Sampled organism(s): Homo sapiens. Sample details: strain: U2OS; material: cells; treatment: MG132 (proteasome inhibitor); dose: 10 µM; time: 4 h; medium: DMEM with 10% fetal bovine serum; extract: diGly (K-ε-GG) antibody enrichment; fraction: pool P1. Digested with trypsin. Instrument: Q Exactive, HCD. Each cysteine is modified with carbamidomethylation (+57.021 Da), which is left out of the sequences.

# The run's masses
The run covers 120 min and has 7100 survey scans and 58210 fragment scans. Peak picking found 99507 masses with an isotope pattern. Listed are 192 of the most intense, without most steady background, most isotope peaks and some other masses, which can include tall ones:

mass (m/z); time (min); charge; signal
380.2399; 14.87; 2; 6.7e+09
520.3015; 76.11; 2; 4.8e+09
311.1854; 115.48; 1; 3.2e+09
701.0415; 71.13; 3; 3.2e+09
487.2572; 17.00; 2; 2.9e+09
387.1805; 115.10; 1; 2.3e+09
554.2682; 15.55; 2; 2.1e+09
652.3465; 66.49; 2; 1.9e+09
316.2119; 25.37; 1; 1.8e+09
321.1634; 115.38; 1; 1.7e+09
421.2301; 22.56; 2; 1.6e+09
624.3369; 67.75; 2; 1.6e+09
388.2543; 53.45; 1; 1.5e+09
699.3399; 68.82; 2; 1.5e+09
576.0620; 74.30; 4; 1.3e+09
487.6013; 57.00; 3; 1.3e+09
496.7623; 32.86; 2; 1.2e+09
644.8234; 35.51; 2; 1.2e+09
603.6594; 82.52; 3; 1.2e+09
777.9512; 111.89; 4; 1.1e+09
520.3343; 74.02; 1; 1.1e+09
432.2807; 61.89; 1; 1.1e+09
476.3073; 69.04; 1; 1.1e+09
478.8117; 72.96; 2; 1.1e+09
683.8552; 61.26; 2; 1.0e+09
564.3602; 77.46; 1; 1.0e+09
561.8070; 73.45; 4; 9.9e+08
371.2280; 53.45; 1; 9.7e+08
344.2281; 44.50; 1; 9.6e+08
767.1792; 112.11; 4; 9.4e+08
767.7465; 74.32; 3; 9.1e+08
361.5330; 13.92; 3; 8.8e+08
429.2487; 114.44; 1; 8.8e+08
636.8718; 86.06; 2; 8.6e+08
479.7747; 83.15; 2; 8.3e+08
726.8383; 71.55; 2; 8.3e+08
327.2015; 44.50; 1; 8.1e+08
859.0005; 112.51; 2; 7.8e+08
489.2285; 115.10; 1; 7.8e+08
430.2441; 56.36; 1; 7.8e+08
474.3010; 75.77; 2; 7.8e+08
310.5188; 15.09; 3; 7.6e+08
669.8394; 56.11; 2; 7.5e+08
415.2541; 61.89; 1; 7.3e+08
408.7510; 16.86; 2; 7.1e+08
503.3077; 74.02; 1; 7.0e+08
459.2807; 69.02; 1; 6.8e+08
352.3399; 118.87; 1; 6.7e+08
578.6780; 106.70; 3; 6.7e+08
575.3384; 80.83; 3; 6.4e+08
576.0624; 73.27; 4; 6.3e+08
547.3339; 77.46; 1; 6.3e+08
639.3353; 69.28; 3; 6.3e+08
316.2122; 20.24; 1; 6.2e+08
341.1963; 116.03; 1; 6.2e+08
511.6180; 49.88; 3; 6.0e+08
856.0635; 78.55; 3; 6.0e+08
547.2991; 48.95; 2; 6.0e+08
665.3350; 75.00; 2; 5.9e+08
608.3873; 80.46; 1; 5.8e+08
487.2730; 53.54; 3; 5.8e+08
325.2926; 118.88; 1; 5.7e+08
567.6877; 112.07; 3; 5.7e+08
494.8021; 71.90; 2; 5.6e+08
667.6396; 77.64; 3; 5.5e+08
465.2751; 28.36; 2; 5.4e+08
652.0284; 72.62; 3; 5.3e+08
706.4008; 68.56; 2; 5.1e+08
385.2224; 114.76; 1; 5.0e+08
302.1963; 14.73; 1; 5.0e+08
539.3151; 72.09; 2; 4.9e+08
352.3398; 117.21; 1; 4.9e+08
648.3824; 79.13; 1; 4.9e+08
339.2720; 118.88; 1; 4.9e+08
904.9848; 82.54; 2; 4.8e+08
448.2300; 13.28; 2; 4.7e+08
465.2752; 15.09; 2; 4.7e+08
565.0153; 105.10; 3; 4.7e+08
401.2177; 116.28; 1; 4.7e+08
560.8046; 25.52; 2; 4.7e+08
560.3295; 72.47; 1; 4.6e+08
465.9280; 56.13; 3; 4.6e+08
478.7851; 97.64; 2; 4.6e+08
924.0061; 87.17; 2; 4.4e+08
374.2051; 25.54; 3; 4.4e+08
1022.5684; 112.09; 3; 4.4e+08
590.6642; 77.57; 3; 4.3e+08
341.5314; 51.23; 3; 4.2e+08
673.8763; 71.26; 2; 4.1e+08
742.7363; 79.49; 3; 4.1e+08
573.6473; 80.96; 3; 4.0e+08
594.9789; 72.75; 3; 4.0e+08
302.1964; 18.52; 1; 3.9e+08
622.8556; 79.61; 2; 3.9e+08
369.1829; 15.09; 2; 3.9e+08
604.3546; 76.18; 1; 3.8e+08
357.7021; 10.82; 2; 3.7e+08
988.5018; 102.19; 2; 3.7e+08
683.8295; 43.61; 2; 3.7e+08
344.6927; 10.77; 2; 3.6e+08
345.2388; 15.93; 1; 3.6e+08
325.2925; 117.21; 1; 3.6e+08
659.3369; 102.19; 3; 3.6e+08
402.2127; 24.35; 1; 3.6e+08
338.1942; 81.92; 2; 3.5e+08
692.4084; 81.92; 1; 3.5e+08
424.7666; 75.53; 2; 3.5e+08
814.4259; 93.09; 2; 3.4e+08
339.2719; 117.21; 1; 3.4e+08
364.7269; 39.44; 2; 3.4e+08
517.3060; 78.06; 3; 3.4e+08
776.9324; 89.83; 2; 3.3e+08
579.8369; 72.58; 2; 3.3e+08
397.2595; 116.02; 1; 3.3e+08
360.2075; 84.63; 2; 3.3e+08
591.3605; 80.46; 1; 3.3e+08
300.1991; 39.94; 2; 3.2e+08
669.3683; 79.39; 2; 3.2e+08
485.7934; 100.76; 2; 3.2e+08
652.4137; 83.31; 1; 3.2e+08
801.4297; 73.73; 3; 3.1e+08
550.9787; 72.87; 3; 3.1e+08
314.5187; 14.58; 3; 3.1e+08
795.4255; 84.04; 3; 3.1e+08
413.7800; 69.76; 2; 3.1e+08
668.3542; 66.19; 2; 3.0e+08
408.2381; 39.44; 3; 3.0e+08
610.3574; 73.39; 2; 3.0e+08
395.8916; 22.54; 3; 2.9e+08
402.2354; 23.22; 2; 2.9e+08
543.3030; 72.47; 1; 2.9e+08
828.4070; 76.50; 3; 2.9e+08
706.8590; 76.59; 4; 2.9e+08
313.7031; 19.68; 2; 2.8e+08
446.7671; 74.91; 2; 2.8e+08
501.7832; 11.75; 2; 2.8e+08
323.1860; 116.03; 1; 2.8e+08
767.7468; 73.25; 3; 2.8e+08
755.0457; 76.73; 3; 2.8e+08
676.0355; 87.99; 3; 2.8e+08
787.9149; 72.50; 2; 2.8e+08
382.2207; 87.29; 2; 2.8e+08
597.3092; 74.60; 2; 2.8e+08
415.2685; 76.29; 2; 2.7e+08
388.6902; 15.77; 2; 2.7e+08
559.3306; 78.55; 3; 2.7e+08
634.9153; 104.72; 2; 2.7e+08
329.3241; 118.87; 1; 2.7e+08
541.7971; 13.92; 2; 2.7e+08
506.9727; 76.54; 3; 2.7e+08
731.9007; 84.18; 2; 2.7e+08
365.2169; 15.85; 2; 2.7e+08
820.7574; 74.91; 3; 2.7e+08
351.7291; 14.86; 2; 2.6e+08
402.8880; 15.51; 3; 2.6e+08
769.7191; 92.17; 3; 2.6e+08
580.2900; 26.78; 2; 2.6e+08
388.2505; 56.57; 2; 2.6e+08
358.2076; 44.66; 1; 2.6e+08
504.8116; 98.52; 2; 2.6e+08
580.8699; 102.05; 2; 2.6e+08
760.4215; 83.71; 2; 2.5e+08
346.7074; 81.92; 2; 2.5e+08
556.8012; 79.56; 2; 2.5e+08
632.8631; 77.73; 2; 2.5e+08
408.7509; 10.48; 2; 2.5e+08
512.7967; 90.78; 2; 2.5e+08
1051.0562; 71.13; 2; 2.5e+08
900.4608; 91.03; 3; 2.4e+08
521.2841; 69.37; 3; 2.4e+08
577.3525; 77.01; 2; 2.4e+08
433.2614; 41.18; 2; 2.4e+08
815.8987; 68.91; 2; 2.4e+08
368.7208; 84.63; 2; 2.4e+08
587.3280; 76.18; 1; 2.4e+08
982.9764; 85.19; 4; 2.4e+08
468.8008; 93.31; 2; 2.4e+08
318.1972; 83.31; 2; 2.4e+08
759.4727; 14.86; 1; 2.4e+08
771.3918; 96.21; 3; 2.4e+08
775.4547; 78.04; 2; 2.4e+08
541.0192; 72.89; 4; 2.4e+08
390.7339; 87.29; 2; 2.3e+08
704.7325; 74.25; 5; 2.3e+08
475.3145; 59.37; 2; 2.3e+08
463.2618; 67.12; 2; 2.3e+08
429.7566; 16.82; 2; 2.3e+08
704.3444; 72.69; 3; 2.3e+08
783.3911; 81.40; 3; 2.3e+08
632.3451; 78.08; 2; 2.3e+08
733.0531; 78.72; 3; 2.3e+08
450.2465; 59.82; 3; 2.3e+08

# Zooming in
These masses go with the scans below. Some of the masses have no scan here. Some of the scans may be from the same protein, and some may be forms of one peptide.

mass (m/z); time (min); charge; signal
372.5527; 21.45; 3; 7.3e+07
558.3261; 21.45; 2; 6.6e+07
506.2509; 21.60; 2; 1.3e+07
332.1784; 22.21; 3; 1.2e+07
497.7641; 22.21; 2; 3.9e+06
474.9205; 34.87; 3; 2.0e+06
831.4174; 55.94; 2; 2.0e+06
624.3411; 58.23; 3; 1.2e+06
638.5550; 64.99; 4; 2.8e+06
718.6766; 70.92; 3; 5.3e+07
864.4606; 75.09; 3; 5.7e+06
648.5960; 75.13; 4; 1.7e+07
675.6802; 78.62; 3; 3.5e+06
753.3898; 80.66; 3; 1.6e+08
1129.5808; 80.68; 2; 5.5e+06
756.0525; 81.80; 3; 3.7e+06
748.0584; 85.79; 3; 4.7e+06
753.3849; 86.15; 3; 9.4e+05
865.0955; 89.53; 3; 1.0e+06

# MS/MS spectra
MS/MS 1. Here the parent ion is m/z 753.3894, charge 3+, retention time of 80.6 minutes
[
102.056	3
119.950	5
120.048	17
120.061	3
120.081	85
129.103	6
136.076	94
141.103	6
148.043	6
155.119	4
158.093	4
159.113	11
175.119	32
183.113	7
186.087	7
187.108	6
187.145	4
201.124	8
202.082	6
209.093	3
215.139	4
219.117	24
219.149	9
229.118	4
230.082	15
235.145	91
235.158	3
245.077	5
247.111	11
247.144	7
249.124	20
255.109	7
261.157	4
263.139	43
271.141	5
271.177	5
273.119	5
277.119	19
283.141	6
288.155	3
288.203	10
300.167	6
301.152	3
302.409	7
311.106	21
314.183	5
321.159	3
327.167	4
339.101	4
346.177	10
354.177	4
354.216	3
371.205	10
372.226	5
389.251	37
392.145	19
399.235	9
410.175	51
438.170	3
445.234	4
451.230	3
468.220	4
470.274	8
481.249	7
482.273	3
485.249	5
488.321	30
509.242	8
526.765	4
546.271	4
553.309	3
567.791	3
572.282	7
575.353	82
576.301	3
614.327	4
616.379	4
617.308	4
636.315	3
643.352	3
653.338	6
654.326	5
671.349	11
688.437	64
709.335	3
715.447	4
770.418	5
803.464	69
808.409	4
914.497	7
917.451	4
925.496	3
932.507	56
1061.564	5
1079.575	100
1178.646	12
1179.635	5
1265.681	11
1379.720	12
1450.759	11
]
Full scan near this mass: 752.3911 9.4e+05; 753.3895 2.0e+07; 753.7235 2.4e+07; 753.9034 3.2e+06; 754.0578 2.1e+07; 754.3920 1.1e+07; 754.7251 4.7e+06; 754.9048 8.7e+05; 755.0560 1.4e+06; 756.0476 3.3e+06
What it could be:
#1 VYM[Oxidation]VGK[GG]ANSVFEDLSVTLR [0.99]
Matched peaks:
102.056 imm E
120.081 imm F
136.076 imm Y
158.093 y1-NH3
159.113 SV-CO internal
175.119 y1
183.113 LS-H2O internal
186.087 AN internal
187.108 SV internal
187.145 TL-CO internal
201.124 LS internal
202.082 NS internal
215.139 TL internal
219.117 M[Oxidation]V-CO internal
219.149 VF-CO internal
229.118 DL internal
235.145 a2
245.077 ED internal
247.111 M[Oxidation]V internal
247.144 VF internal
249.124 FE-CO internal
255.109 ANS-H2O internal
263.139 b2
271.177 y2-NH3
273.119 ANS internal
277.119 FE internal
283.141 NSV-H2O internal
288.155 SVT internal
288.203 y2
300.167 GK[GG] internal
301.152 NSV internal
311.106 YM[Oxidation] internal
314.183 K[GG]A internal
346.177 b3-CH4SO
371.205 GK[GG]A internal
372.226 y3-NH3
389.251 y3
392.145 FED internal
399.235 VGK[GG] internal
410.175 b3
470.274 VGK[GG]A internal
481.249 a4
485.249 GK[GG]AN internal
488.321 y4
509.242 b4
546.271 M[Oxidation]VGK[GG] internal
575.353 y5
688.437 y6
803.464 y7
808.409 b6
914.497 y8-H2O
932.507 y8
1061.564 y9-H2O
1079.575 y9
1178.646 y10
1265.681 y11
1379.720 y12
1450.759 y13

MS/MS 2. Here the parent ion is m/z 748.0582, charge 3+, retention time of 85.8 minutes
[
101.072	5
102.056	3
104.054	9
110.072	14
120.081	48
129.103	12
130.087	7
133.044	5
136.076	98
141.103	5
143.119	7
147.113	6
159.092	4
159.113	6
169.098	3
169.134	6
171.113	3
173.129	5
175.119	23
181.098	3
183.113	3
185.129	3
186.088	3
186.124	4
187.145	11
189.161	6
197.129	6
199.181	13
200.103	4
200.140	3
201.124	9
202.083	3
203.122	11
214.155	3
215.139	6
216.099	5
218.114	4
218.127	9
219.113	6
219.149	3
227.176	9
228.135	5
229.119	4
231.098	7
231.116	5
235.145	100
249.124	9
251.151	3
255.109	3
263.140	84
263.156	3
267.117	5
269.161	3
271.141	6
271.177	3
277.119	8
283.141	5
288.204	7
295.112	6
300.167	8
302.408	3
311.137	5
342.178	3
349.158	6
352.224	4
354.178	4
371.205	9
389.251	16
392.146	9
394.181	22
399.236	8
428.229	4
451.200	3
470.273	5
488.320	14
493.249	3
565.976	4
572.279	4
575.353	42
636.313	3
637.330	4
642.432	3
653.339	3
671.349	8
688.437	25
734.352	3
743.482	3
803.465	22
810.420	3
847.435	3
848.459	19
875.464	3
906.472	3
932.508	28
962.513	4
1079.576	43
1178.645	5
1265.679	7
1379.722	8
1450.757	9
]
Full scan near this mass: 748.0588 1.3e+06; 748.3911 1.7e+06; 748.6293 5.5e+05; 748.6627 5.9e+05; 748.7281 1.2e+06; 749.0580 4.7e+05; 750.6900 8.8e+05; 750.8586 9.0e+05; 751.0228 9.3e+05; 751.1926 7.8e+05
Relative to scan 1, this peptide measures about 15.99 Da lighter. Shared peaks include scan 1's y6, y7, y8, y9, y10, y11, y12 and y13. Moved by the same mass: scan 1's b3 to 394.181, b4 to 493.249.
What it could be:
#1 VYMVGK[GG]ANSVFEDLSVTLR [0.99]
Matched peaks:
102.056 imm E
104.054 imm M
120.081 imm F
136.076 imm Y
173.129 LS-CO internal
175.119 y1
183.113 LS-H2O internal
186.088 AN internal
186.124 y3-H2O^2+
187.145 TL-CO internal
197.129 TL-H2O internal
201.124 LS internal
202.083 NS internal
203.122 MV-CO internal
215.139 TL internal
229.119 DL internal
231.116 MV internal
235.145 a2
249.124 FE-CO internal
263.140 b2
267.117 YM-CO internal
271.177 y2-NH3
277.119 FE internal
288.204 y2
295.112 YM internal
300.167 GK[GG] internal
371.205 GK[GG]A internal
389.251 y3
392.146 FED internal
394.181 b3
399.236 VGK[GG] internal
428.229 K[GG]AN internal
451.200 YMVG internal
470.273 VGK[GG]A internal
488.320 y4
493.249 b4
575.353 y5
688.437 y6
803.465 y7
875.464 y15^2+
932.508 y8
1079.576 y9
1178.645 y10
1265.679 y11
1379.722 y12
1450.757 y13

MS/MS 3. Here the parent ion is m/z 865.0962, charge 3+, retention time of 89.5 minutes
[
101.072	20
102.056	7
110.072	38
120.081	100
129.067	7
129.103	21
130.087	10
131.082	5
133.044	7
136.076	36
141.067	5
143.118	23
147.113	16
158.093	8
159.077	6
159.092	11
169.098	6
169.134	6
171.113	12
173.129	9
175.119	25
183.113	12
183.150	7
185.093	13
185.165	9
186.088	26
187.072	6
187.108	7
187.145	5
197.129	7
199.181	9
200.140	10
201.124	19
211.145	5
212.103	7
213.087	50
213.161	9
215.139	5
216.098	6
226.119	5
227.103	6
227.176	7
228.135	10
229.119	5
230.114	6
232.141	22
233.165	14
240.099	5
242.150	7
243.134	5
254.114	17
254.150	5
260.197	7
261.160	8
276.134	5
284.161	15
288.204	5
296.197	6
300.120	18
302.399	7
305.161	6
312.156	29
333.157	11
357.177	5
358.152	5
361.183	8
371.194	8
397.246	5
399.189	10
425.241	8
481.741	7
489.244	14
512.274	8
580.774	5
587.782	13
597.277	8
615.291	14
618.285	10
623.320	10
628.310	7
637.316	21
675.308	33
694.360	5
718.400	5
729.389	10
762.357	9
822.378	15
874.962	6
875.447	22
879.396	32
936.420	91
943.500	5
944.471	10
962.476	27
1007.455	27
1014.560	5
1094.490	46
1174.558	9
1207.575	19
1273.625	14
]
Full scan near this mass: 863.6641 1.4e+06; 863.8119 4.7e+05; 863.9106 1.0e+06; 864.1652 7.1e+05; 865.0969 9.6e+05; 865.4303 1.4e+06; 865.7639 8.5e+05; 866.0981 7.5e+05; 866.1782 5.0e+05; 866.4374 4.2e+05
What it could be:
#1 YGHASVFLSPDVILSAGGFGEQEGR [0.99]
Matched peaks:
101.072 imm Q
102.056 imm E
110.072 imm H
120.081 imm F
129.067 AG internal
131.082 AS-CO internal
136.076 imm Y
141.067 AS-H2O internal
158.093 y1-NH3
159.077 AS internal
169.098 SV-H2O internal
173.129 LS-CO internal
175.119 y1
183.113 LS-H2O internal
185.093 SP internal
185.165 VI-CO internal
186.088 AGG internal
187.072 GE internal
187.108 SV internal
199.181 IL-CO internal
201.124 LS internal
213.087 PD internal
213.161 VI internal
216.098 SAG internal
227.176 IL internal
232.141 y2
233.165 FL-CO internal
261.160 FL internal
300.120 SPD internal
312.156 PDV internal
333.157 AGGF internal
358.152 b3
361.183 y3
399.189 SPDV internal
425.241 PDVI internal
481.741 b9^2+
489.244 y4
587.782 b11^2+
597.277 b6-H2O
615.291 b6
618.285 y5
628.310 b12-H2O^2+
637.316 b12^2+
675.308 y6
762.357 b7
822.378 y7
875.447 b8
879.396 y8
936.420 y9
944.471 b9-H2O
962.476 b9
1007.455 y10
1094.490 y11
1174.558 b11
1207.575 y12
1273.625 b12

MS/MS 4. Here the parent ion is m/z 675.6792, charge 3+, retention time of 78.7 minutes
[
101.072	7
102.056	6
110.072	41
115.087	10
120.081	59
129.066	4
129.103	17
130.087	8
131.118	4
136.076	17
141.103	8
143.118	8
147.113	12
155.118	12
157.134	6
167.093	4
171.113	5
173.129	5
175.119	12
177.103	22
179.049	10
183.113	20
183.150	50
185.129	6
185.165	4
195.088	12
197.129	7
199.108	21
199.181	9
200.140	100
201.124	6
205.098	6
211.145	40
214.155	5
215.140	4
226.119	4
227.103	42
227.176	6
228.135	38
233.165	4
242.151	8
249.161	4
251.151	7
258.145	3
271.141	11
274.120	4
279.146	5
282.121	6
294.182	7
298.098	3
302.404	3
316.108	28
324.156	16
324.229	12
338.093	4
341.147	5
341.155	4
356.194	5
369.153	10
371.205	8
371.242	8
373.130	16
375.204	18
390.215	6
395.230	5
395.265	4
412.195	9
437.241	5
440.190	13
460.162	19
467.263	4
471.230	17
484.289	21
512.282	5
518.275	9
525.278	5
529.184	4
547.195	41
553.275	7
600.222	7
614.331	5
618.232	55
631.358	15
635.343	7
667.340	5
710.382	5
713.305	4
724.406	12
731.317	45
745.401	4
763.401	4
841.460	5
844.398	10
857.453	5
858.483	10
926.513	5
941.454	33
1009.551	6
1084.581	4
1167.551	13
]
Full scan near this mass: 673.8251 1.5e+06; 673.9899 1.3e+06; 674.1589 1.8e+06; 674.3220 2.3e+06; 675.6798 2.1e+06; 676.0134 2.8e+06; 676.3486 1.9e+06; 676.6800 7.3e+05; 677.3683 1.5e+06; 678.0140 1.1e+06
What it could be:
#1 NLFK[GG]QLPEPLLASSGHC [0.99]
Matched peaks:
101.072 imm Q
102.056 imm E
110.072 imm H
120.081 imm F
157.134 LA-CO internal
167.093 GH-CO internal
179.049 y1
183.150 LP-CO internal
185.129 LA internal
195.088 GH internal
199.108 PE-CO internal
199.181 LL-CO internal
200.140 a2
211.145 LP internal
214.155 QL-CO internal
227.103 PE internal
227.176 LL internal
228.135 b2
242.151 QL internal
282.121 SGH internal
298.098 y2-H2O
316.108 y2
324.156 PEP internal
324.229 PLL internal
369.153 SSGH internal
371.205 K[GG]Q internal
373.130 y3
375.204 b3
390.215 FK[GG] internal
395.265 PLLA internal
437.241 LPEP internal
460.162 y4
471.230 y9^2+
484.289 K[GG]QL internal
518.275 FK[GG]Q internal
529.184 y5-H2O
547.195 y5
600.222 y6-H2O
618.232 y6
631.358 LFK[GG]Q internal
713.305 y7-H2O
731.317 y7
745.401 b5
841.460 b6-NH3
844.398 y8
858.483 b6
941.454 y9
1084.581 b8
1167.551 y11

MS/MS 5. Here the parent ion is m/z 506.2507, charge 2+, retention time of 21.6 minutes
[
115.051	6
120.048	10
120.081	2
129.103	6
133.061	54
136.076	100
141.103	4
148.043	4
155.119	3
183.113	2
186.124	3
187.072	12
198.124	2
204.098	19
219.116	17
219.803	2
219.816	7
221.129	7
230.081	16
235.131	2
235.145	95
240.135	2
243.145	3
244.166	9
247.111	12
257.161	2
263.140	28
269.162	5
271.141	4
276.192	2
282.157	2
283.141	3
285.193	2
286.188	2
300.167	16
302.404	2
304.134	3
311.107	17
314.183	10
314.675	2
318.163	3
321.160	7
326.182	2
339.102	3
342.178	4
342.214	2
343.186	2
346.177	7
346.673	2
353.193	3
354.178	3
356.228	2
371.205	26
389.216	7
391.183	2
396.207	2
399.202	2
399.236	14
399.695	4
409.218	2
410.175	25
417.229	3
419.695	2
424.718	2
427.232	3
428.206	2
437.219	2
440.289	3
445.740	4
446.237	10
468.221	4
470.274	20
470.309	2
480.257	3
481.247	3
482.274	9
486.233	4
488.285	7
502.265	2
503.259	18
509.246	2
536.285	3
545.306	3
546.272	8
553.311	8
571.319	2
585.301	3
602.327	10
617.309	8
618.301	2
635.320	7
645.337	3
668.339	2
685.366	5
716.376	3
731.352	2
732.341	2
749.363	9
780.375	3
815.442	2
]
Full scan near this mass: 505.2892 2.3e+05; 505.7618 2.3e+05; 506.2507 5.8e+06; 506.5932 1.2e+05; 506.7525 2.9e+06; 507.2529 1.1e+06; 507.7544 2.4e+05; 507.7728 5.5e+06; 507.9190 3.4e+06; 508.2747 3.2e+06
Relative to scan 1, this peptide measures about 1246.66 Da lighter. The peaks in common include scan 1's b2, b3 and b4. Moved by the same mass: scan 1's y12 to 133.061 (y1 here), y13 to 204.098 (y2 here).
What it could be:
#1 VYM[Oxidation]VGK[GG]AN [0.99]
Matched peaks:
115.051 y1-H2O
133.061 y1
136.076 imm Y
187.072 y2-NH3
204.098 y2
219.116 M[Oxidation]V-CO internal
235.145 a2
247.111 M[Oxidation]V internal
263.140 b2
286.188 K[GG]A-CO internal
300.167 GK[GG] internal
304.134 M[Oxidation]VG internal
311.107 YM[Oxidation] internal
314.183 K[GG]A internal
346.177 b3-CH4SO
371.205 GK[GG]A internal
399.236 VGK[GG] internal
410.175 b3
446.237 y3
470.274 VGK[GG]A internal
481.247 a4
486.233 y4-NH3
502.265 b5-CH4SO
503.259 y4
509.246 b4
546.272 M[Oxidation]VGK[GG] internal
585.301 y5-NH3
602.327 y5
685.366 y6-CH4SO
732.341 y6-NH3
749.363 y6
815.442 b7-CH4SO

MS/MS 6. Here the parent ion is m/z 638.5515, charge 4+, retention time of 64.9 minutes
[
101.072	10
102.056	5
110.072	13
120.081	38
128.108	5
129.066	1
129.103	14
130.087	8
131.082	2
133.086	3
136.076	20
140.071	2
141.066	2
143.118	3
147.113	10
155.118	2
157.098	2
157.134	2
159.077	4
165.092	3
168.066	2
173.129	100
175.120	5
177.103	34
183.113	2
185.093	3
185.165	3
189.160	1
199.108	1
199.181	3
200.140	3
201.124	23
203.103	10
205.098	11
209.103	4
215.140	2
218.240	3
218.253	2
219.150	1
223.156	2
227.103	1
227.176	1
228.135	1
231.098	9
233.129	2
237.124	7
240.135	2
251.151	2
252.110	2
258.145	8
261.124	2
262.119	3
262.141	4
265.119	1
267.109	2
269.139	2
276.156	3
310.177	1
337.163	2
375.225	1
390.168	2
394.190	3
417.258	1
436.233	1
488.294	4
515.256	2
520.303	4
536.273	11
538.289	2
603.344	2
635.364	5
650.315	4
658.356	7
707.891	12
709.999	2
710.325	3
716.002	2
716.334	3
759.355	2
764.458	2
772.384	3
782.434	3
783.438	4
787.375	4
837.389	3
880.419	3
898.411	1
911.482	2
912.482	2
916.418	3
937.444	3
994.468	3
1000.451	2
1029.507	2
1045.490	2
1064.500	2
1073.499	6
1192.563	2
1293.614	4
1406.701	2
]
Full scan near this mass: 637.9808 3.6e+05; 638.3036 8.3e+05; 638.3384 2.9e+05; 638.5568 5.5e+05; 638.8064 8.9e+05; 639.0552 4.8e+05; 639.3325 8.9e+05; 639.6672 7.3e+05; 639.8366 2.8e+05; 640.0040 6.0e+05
What it could be:
#1 TVGFGTNNSEHITYLEHNPYEK isolated at M+1 [0.75]
#2 TVGFGTN[Deamidated]NSEHITYLEHNPYEK [0.05]
Deamidation and a 13C precursor both add about 1 Da.
Matched peaks, assuming the first:
102.056 imm E
110.072 imm H
120.081 imm F
129.103 y1-H2O
130.087 y1-NH3
131.082 GT-CO internal
136.076 imm Y
141.066 GT-H2O internal
147.113 y1
157.098 VG internal
159.077 GT internal
173.129 a2
177.103 GF-CO internal
183.113 b2-H2O
201.124 b2
205.098 GF internal
215.140 IT internal
223.156 HI-CO internal
233.129 PY-CO internal
237.124 TY-CO internal
240.135 b3-H2O
251.151 HI internal
252.110 HN internal
258.145 b3
261.124 PY internal
262.119 GFG internal
265.119 TY internal
267.109 EH internal
276.156 y2
390.168 PYE internal
394.190 y6^2+
515.256 y8^2+
536.273 y4
650.315 y5
716.002 y18^3+
716.334 y18^3+ isotope
772.384 y12^2+
787.375 y6
880.419 y14^2+
898.411 y7-H2O
916.418 y7
937.444 y15^2+
994.468 y16^2+
1029.507 y8
1064.500 y18-H2O^2+
1073.499 y18^2+
1192.563 y9
1293.614 y10
1406.701 y11

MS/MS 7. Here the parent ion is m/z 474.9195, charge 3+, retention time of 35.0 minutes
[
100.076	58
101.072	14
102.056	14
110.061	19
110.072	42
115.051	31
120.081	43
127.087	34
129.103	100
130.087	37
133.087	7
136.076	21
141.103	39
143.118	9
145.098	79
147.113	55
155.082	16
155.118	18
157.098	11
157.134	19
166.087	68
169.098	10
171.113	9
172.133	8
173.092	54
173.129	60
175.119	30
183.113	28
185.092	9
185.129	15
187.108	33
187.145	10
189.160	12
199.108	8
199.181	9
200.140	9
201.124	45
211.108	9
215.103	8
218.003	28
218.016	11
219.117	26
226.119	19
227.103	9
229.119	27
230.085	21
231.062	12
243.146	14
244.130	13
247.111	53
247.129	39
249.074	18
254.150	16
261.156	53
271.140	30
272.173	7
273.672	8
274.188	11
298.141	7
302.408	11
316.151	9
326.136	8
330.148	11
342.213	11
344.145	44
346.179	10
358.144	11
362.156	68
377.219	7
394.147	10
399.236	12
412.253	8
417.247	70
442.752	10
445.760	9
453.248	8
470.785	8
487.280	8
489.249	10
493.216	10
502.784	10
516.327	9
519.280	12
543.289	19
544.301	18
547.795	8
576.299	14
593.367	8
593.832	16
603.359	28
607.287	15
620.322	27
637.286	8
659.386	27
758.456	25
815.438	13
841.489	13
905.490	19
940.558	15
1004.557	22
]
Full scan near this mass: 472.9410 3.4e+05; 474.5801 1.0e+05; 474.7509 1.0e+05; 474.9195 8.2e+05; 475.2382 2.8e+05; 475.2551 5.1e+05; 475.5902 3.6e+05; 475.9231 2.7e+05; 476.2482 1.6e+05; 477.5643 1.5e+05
What it could be:
#1 ATVM[Oxidation]VM[Oxidation]VK[GG]GVNK [0.99]
Matched peaks:
129.103 y1-H2O
130.087 y1-NH3
145.098 a2
147.113 y1
155.082 b2-H2O
173.092 b2
243.146 y2-H2O
244.130 y2-NH3
254.150 b3-H2O
261.156 y2
271.140 GVN internal
342.213 y3-H2O
346.179 VM[Oxidation]V internal
394.147 M[Oxidation]VM[Oxidation] internal
399.236 y4-H2O
417.247 y4
453.248 y7^2+
470.785 y8-CH4SO^2+
489.249 M[Oxidation]VK[GG] internal
493.216 VM[Oxidation]VM[Oxidation] internal
502.784 y8^2+
544.301 y9-CH4SO^2+
576.299 y9^2+
659.386 y5
758.456 y6
841.489 y7-CH4SO
905.490 y7
940.558 y8-CH4SO
1004.557 y8

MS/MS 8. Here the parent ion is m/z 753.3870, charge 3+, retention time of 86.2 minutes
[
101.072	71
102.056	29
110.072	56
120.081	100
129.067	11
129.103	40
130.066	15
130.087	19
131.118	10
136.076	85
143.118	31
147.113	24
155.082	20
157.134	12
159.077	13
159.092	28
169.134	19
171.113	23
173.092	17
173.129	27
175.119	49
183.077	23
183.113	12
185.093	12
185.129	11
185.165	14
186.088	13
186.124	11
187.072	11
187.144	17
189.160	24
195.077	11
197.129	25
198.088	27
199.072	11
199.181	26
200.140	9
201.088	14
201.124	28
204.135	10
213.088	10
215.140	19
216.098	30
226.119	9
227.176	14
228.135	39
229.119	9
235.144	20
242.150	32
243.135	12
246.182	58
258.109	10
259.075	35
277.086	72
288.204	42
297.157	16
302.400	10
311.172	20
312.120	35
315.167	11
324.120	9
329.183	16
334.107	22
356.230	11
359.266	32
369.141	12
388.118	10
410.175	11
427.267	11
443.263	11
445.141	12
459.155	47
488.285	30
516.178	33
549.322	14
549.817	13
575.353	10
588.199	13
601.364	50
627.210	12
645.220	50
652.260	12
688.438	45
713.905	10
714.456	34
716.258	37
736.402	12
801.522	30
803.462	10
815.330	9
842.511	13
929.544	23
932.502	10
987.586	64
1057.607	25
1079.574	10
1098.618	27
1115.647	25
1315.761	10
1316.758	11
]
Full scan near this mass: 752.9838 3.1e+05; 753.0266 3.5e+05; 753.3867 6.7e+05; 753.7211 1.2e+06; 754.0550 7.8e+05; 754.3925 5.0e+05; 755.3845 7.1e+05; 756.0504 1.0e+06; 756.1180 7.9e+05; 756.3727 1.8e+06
The same precursor as scan 1, but 6 min later. Shared peaks include scan 1's b3, y1, y2, y5, y6, y7, y8 and y9.
What it could be:
#1 VYM[Oxidation]VGK[GG]ANSVFEDLSVTLR [0.90]
Matched peaks:
102.056 imm E
120.081 imm F
136.076 imm Y
175.119 y1
186.124 y3-H2O^2+
235.144 a2
288.204 y2
410.175 b3
575.353 y5
688.438 y6
803.462 y7
932.502 y8
1079.574 y9

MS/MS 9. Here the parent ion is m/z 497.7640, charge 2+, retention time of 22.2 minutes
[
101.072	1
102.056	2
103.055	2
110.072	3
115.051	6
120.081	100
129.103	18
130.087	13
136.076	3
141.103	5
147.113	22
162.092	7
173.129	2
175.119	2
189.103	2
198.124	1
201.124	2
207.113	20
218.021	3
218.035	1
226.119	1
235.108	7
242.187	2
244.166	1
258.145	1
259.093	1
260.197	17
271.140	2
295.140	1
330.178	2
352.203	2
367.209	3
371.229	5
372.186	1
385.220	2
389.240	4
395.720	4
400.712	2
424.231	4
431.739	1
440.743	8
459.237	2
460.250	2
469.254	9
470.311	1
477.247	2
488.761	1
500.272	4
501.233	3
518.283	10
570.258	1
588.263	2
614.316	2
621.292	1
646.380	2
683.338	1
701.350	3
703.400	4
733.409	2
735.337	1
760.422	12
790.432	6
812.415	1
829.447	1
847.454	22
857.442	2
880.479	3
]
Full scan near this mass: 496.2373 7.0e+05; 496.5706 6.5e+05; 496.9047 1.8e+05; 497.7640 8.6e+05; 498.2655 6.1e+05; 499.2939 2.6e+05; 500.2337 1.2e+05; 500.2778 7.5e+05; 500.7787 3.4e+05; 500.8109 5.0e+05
What it could be:
#1 FSK[GG]EELK [0.99]
Matched peaks:
102.056 imm E
120.081 imm F
129.103 y1-H2O
130.087 y1-NH3
147.113 y1
207.113 a2
235.108 b2
242.187 y2-H2O
259.093 EE internal
260.197 y2
330.178 SK[GG] internal
371.229 y3-H2O
372.186 K[GG]E internal
389.240 y3
424.231 y6^2+
459.237 b3-H2O
477.247 b3
488.761 p-H2O^2+
500.272 y4-H2O
501.233 K[GG]EE internal
518.283 y4
588.263 SK[GG]EE internal
614.316 K[GG]EEL internal
735.337 b5
760.422 y5
829.447 y6-H2O
847.454 y6

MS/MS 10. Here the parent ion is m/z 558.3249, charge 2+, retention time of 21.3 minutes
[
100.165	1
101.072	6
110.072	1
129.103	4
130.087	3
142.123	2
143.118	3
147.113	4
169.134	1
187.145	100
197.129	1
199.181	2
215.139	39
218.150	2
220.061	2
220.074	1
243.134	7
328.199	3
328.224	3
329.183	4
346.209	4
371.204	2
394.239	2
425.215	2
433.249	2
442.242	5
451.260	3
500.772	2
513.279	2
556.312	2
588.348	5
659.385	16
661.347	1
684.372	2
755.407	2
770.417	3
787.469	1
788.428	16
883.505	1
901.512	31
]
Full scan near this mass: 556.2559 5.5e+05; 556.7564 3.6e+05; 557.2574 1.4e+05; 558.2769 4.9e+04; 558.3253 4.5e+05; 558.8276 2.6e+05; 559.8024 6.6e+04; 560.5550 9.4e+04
What it could be:
#1 TILEAK[GG]QAK [0.99]
Matched peaks:
101.072 imm Q
129.103 y1-H2O
130.087 y1-NH3
147.113 y1
187.145 a2
197.129 b2-H2O
215.139 b2
218.150 y2
243.134 LE internal
328.199 y3-H2O
328.224 b3
329.183 y3-NH3
346.209 y3
371.204 K[GG]Q internal
442.242 AK[GG]Q internal
451.260 y7^2+
513.279 AK[GG]QA internal
556.312 LEAK[GG] internal
588.348 y4
659.385 y5
770.417 y6-H2O
788.428 y6
883.505 y7-H2O
901.512 y7

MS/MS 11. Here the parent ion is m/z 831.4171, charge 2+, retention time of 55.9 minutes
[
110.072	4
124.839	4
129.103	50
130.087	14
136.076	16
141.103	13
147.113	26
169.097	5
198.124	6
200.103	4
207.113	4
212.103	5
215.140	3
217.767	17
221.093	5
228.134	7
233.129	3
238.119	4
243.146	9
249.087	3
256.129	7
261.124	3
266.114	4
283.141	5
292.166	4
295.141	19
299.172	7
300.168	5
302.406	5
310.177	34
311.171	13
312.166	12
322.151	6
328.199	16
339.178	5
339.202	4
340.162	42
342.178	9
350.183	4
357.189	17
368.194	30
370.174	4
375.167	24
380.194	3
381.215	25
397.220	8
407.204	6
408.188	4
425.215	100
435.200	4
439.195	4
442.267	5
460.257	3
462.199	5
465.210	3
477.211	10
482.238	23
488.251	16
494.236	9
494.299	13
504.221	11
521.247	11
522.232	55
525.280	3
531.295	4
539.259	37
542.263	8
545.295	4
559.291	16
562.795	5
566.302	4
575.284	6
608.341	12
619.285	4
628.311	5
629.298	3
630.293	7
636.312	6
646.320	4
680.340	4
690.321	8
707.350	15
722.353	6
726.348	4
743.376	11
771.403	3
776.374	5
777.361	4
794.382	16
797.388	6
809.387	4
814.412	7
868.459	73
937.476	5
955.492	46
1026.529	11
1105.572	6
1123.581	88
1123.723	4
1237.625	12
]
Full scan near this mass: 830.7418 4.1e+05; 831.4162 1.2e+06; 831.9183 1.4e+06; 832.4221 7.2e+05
What it could be:
#1 [Gln->pyro-Glu]-QAK[GG]NPASPYNLAYK [0.99]
Matched peaks:
129.103 y1-H2O
130.087 y1-NH3
136.076 imm Y
141.103 PA-CO internal
147.113 y1
169.097 PA internal
212.103 NP internal
228.134 NL internal
233.129 PY-CO internal
238.119 PAS-H2O internal
256.129 PAS internal
261.124 PY internal
283.141 NPA internal
292.166 y2-H2O
299.172 NLA internal
310.177 y2
357.189 K[GG]N internal
370.174 NPAS internal
375.167 PYN internal
381.215 y3
397.220 a3
407.204 b3-H2O
408.188 b3-NH3
425.215 b3
462.199 SPYN internal
488.251 PYNL internal
494.299 y4
521.247 b4-H2O
522.232 b4-NH3
525.280 AK[GG]NP internal
539.259 b4
559.291 PYNLA internal
608.341 y5
619.285 b5-NH3
630.293 PASPYN internal
636.312 b5
690.321 b6-NH3
707.350 b6
722.353 PYNLAY internal
771.403 y6
776.374 b7-H2O
777.361 b7-NH3
794.382 b7
868.459 y7
937.476 y8-H2O
955.492 y8
1026.529 y9
1105.572 y10-H2O
1123.581 y10
1237.625 y11

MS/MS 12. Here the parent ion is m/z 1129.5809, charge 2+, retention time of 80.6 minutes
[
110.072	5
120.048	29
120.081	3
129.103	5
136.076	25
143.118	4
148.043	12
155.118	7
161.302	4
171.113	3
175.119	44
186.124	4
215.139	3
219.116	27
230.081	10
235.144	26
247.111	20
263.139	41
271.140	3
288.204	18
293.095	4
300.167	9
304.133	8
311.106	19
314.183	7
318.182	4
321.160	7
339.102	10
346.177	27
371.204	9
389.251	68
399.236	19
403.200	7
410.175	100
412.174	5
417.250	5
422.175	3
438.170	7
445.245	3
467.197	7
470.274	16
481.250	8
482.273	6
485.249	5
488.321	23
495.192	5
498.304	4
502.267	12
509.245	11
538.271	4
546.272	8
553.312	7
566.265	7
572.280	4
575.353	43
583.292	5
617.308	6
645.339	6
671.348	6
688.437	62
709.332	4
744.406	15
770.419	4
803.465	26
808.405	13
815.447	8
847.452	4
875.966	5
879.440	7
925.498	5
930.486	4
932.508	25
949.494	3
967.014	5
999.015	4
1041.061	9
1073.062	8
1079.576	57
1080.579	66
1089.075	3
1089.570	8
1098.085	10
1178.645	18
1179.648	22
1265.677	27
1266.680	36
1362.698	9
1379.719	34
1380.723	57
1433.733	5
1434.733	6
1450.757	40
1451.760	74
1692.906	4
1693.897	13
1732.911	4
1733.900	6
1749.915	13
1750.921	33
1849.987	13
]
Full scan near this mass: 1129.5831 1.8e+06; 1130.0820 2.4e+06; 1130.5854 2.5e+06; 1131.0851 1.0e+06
The same neutral mass as scan 1, in a different charge state and at about the same time. The peaks in common include that scan's y6, y7, y8, y9, y10, y11, y12 and y13.
What it could be:
#1 VYM[Oxidation]VGK[GG]ANSVFEDLSVTLR [0.99]
Matched peaks:
120.081 imm F
136.076 imm Y
175.119 y1
215.139 TL internal
219.116 M[Oxidation]V-CO internal
235.144 a2
247.111 M[Oxidation]V internal
263.139 b2
288.204 y2
300.167 GK[GG] internal
304.133 M[Oxidation]VG internal
311.106 YM[Oxidation] internal
314.183 K[GG]A internal
346.177 b3-CH4SO
371.204 GK[GG]A internal
389.251 y3
399.236 VGK[GG] internal
410.175 b3
445.245 b4-CH4SO
467.197 YM[Oxidation]VG internal
470.274 VGK[GG]A internal
481.250 a4
485.249 GK[GG]AN internal
488.321 y4
502.267 b5-CH4SO
509.245 b4
538.271 a5
546.272 M[Oxidation]VGK[GG] internal
566.265 b5
575.353 y5
688.437 y6
744.406 b6-CH4SO
803.465 y7
808.405 b6
815.447 b7-CH4SO
879.440 b7
932.508 y8
1079.576 y9
1080.579 y9 isotope
1178.645 y10
1179.648 y10 isotope
1265.677 y11
1266.680 y11 isotope
1362.698 y12-NH3
1379.719 y12
1433.733 y13-NH3
1434.733 y13-NH3 isotope
1450.757 y13
1692.906 y14
1749.915 y15

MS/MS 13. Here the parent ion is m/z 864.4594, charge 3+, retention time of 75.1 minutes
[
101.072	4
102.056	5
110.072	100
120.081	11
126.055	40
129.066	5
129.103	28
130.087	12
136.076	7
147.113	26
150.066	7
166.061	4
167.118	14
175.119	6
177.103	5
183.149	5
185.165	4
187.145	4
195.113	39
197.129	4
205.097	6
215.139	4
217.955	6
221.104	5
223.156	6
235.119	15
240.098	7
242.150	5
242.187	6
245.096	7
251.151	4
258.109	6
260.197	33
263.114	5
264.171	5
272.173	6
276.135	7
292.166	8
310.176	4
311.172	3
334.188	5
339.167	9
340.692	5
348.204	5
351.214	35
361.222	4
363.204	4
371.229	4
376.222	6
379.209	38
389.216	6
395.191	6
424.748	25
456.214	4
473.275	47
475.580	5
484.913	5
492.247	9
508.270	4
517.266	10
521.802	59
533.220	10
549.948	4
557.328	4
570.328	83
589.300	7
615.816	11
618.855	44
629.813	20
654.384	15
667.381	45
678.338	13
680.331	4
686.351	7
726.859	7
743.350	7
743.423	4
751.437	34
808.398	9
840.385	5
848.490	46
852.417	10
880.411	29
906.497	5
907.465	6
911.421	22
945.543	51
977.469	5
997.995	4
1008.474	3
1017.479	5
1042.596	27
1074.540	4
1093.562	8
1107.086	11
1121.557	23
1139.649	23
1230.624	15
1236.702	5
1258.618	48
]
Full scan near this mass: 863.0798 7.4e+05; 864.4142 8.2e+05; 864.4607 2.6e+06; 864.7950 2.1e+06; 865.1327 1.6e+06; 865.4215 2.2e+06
What it could be:
#1 GALHPGCFAPLHPPPPPPPPPAELK [0.99]
Matched peaks:
101.072 a2
102.056 imm E
110.072 imm H
120.081 imm F
129.066 b2
129.103 y1-H2O
130.087 y1-NH3
147.113 y1
167.118 PP-CO internal
195.113 PP internal
223.156 LH-CO internal
235.119 HP internal
242.150 b3
242.187 y2-H2O
251.151 LH internal
260.197 y2
292.166 PPP internal
348.204 LHP internal
351.214 a4
363.204 PPPA internal
371.229 y3-H2O
376.222 y7^2+
379.209 b4
389.216 PPPP internal
395.191 PPAE internal
424.748 y8^2+
456.214 b9^2+
473.275 y9^2+
492.247 PPPAE internal
521.802 y10^2+
533.220 PGCFA internal
557.328 y5
570.328 y11^2+
589.300 PPPPAE internal
618.855 y12^2+
629.813 b12^2+
654.384 y6
667.381 y13^2+
678.338 b13^2+
726.859 b14^2+
751.437 y7
840.385 b8
848.490 y8
911.421 b9
945.543 y9
1008.474 b10
1042.596 y10
1093.562 a11
1107.086 y21^2+
1121.557 b11
1139.649 y11
1230.624 a12
1236.702 y12
1258.618 b12

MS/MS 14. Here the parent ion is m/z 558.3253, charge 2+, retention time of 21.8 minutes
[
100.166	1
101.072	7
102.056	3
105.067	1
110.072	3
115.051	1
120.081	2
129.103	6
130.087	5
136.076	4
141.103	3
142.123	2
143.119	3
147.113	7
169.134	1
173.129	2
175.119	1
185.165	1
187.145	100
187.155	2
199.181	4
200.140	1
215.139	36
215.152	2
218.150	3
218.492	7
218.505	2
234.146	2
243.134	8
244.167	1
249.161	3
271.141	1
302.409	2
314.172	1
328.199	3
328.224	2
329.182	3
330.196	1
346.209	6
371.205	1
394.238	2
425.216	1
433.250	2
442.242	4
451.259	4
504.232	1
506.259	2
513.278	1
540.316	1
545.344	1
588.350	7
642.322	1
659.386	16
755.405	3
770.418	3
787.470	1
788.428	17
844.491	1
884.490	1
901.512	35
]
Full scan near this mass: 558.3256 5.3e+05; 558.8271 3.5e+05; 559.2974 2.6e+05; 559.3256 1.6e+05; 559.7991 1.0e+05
Same precursor as scan 10. Shared peaks include that scan's y1, y2, y3, y4, y5, y6, y7 and y7^2+.
What it could be:
#1 TILEAK[GG]QAK [0.99]
Matched peaks:
101.072 imm Q
102.056 imm E
129.103 y1-H2O
130.087 y1-NH3
147.113 y1
187.145 a2
200.140 y2-H2O
215.139 b2
218.150 y2
243.134 LE internal
314.172 LEA internal
328.199 y3-H2O
328.224 b3
329.182 y3-NH3
330.196 y5^2+
346.209 y3
371.205 K[GG]Q internal
442.242 AK[GG]Q internal
451.259 y7^2+
513.278 AK[GG]QA internal
588.350 y4
659.386 y5
770.418 y6-H2O
788.428 y6
884.490 y7-NH3
901.512 y7

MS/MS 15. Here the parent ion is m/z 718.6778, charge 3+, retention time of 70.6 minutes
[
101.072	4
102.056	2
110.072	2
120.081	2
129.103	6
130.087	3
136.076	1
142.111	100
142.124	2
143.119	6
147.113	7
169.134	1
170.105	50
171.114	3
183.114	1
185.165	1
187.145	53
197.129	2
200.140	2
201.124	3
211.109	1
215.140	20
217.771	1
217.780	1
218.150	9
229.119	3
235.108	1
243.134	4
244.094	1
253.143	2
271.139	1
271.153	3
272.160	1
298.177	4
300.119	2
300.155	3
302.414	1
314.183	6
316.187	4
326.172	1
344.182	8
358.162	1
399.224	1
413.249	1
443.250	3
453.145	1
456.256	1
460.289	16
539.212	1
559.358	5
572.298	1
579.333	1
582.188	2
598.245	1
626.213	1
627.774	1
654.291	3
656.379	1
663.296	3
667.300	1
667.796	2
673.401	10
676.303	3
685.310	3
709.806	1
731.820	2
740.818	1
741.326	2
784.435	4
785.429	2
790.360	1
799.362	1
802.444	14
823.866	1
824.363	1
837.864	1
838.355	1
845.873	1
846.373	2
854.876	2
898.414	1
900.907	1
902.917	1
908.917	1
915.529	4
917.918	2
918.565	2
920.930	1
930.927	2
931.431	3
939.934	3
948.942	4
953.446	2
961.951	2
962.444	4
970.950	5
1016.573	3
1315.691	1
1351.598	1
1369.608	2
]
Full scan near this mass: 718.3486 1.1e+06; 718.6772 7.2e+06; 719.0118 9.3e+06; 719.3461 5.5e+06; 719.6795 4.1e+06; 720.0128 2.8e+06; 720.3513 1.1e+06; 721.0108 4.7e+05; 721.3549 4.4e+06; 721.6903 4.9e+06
What it could be: unidentified

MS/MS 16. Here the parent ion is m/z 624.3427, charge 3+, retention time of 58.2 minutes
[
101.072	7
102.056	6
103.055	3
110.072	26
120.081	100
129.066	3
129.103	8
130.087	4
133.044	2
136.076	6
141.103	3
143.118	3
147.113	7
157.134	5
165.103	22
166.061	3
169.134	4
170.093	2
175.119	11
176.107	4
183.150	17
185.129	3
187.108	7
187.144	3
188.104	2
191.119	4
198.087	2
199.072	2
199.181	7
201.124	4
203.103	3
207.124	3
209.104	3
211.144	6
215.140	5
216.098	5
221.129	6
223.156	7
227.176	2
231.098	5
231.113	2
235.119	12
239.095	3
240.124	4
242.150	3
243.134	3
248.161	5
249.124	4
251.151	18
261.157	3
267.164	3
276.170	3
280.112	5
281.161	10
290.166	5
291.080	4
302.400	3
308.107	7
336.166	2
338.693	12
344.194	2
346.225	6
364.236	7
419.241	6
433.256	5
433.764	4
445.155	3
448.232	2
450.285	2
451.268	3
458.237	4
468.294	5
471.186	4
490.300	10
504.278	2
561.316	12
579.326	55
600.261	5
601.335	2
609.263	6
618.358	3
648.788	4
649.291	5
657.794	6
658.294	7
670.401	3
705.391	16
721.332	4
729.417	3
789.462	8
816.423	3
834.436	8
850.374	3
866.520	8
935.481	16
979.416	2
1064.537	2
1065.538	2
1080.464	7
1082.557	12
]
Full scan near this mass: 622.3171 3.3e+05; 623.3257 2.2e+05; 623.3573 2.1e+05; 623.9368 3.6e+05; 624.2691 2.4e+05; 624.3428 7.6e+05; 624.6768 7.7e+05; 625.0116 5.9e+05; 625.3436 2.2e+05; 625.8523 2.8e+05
What it could be:
#1 HLLSQPLFTESQK[GG]TK [0.99]
Matched peaks:
101.072 imm Q
102.056 imm E
110.072 imm H
120.081 imm F
129.103 y1-H2O
130.087 y1-NH3
147.113 y1
183.150 PL-CO internal
188.104 SQ-CO internal
198.087 SQ-H2O internal
199.181 LL-CO internal
201.124 LS internal
203.103 TE-CO internal
211.144 PL internal
216.098 SQ internal
221.129 FT-CO internal
223.156 a2
227.176 LL internal
231.098 TE internal
231.113 FT-H2O internal
248.161 y2
249.124 FT internal
251.151 b2
281.161 b5-H2O^2+
290.166 b5^2+
338.693 b6^2+
344.194 y5-H2O^2+
346.225 b3-H2O
364.236 b3
433.256 b4-H2O
451.268 b4
458.237 SQK[GG] internal
490.300 y3
561.316 b5-H2O
579.326 b5
601.335 y4-NH3
618.358 y4
705.391 y5
789.462 b7
816.423 y6-H2O
834.436 y6
935.481 y7
1064.537 y8-H2O
1065.538 y8-H2O isotope
1082.557 y8
Looks chimeric with: FCFTPHTEEGCLSER (3+, m/z 623.93): y1 175.119, b2 308.107, y4 504.278, y6 721.332, y7 850.374, y8 979.416, y9 1080.464

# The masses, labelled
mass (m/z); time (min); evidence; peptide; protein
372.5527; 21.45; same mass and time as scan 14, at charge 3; TILEAK[GG]QAK; ATP6AP2
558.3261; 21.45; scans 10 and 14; TILEAK[GG]QAK; ATP6AP2
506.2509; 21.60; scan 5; VYM[Oxidation]VGK[GG]AN; ATP6AP2
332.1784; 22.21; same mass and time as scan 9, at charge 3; FSK[GG]EELK; CDC5L
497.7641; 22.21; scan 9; FSK[GG]EELK; CDC5L
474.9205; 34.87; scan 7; ATVM[Oxidation]VM[Oxidation]VK[GG]GVNK; ATP6AP2
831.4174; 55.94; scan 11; [Gln->pyro-Glu]-QAK[GG]NPASPYNLAYK; ATP6AP2
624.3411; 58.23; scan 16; HLLSQPLFTESQK[GG]TK; DDX24
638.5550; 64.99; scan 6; TVGFGTNNSEHITYLEHNPYEK isolated at M+1 (uncertain); CDC5L
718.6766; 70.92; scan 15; no label; -
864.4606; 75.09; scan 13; GALHPGCFAPLHPPPPPPPPPAELK; CEBPB
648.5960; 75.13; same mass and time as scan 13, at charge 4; GALHPGCFAPLHPPPPPPPPPAELK; CEBPB
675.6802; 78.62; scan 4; NLFK[GG]QLPEPLLASSGHC; CEBPB
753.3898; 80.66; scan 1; VYM[Oxidation]VGK[GG]ANSVFEDLSVTLR; ATP6AP2
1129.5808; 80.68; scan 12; VYM[Oxidation]VGK[GG]ANSVFEDLSVTLR; ATP6AP2
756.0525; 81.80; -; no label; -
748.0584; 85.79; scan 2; VYMVGK[GG]ANSVFEDLSVTLR; ATP6AP2
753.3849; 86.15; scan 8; VYM[Oxidation]VGK[GG]ANSVFEDLSVTLR; ATP6AP2
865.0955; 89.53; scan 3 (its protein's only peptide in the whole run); YGHASVFLSPDVILSAGGFGEQEGR; LCMT2 (rests on one peptide)

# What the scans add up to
- Scans 1, 2, 5, 7, 8, 10, 11, 12 and 14: 5 peptides of Renin receptor (ATP6AP2, O75787). These scans cover residues 74-85, 134-152 and 279-298 of its 350 residues.
- Scans 4 and 13: 2 peptides of CCAAT/enhancer-binding protein beta (CEBPB, P17676). These scans cover residues 150-174 and 329-345 of its 345 residues.
- Scans 6 and 9: 2 peptides of Cell division cycle 5-like protein (CDC5L, Q99459). These scans cover residues 602-630 of its 802 residues.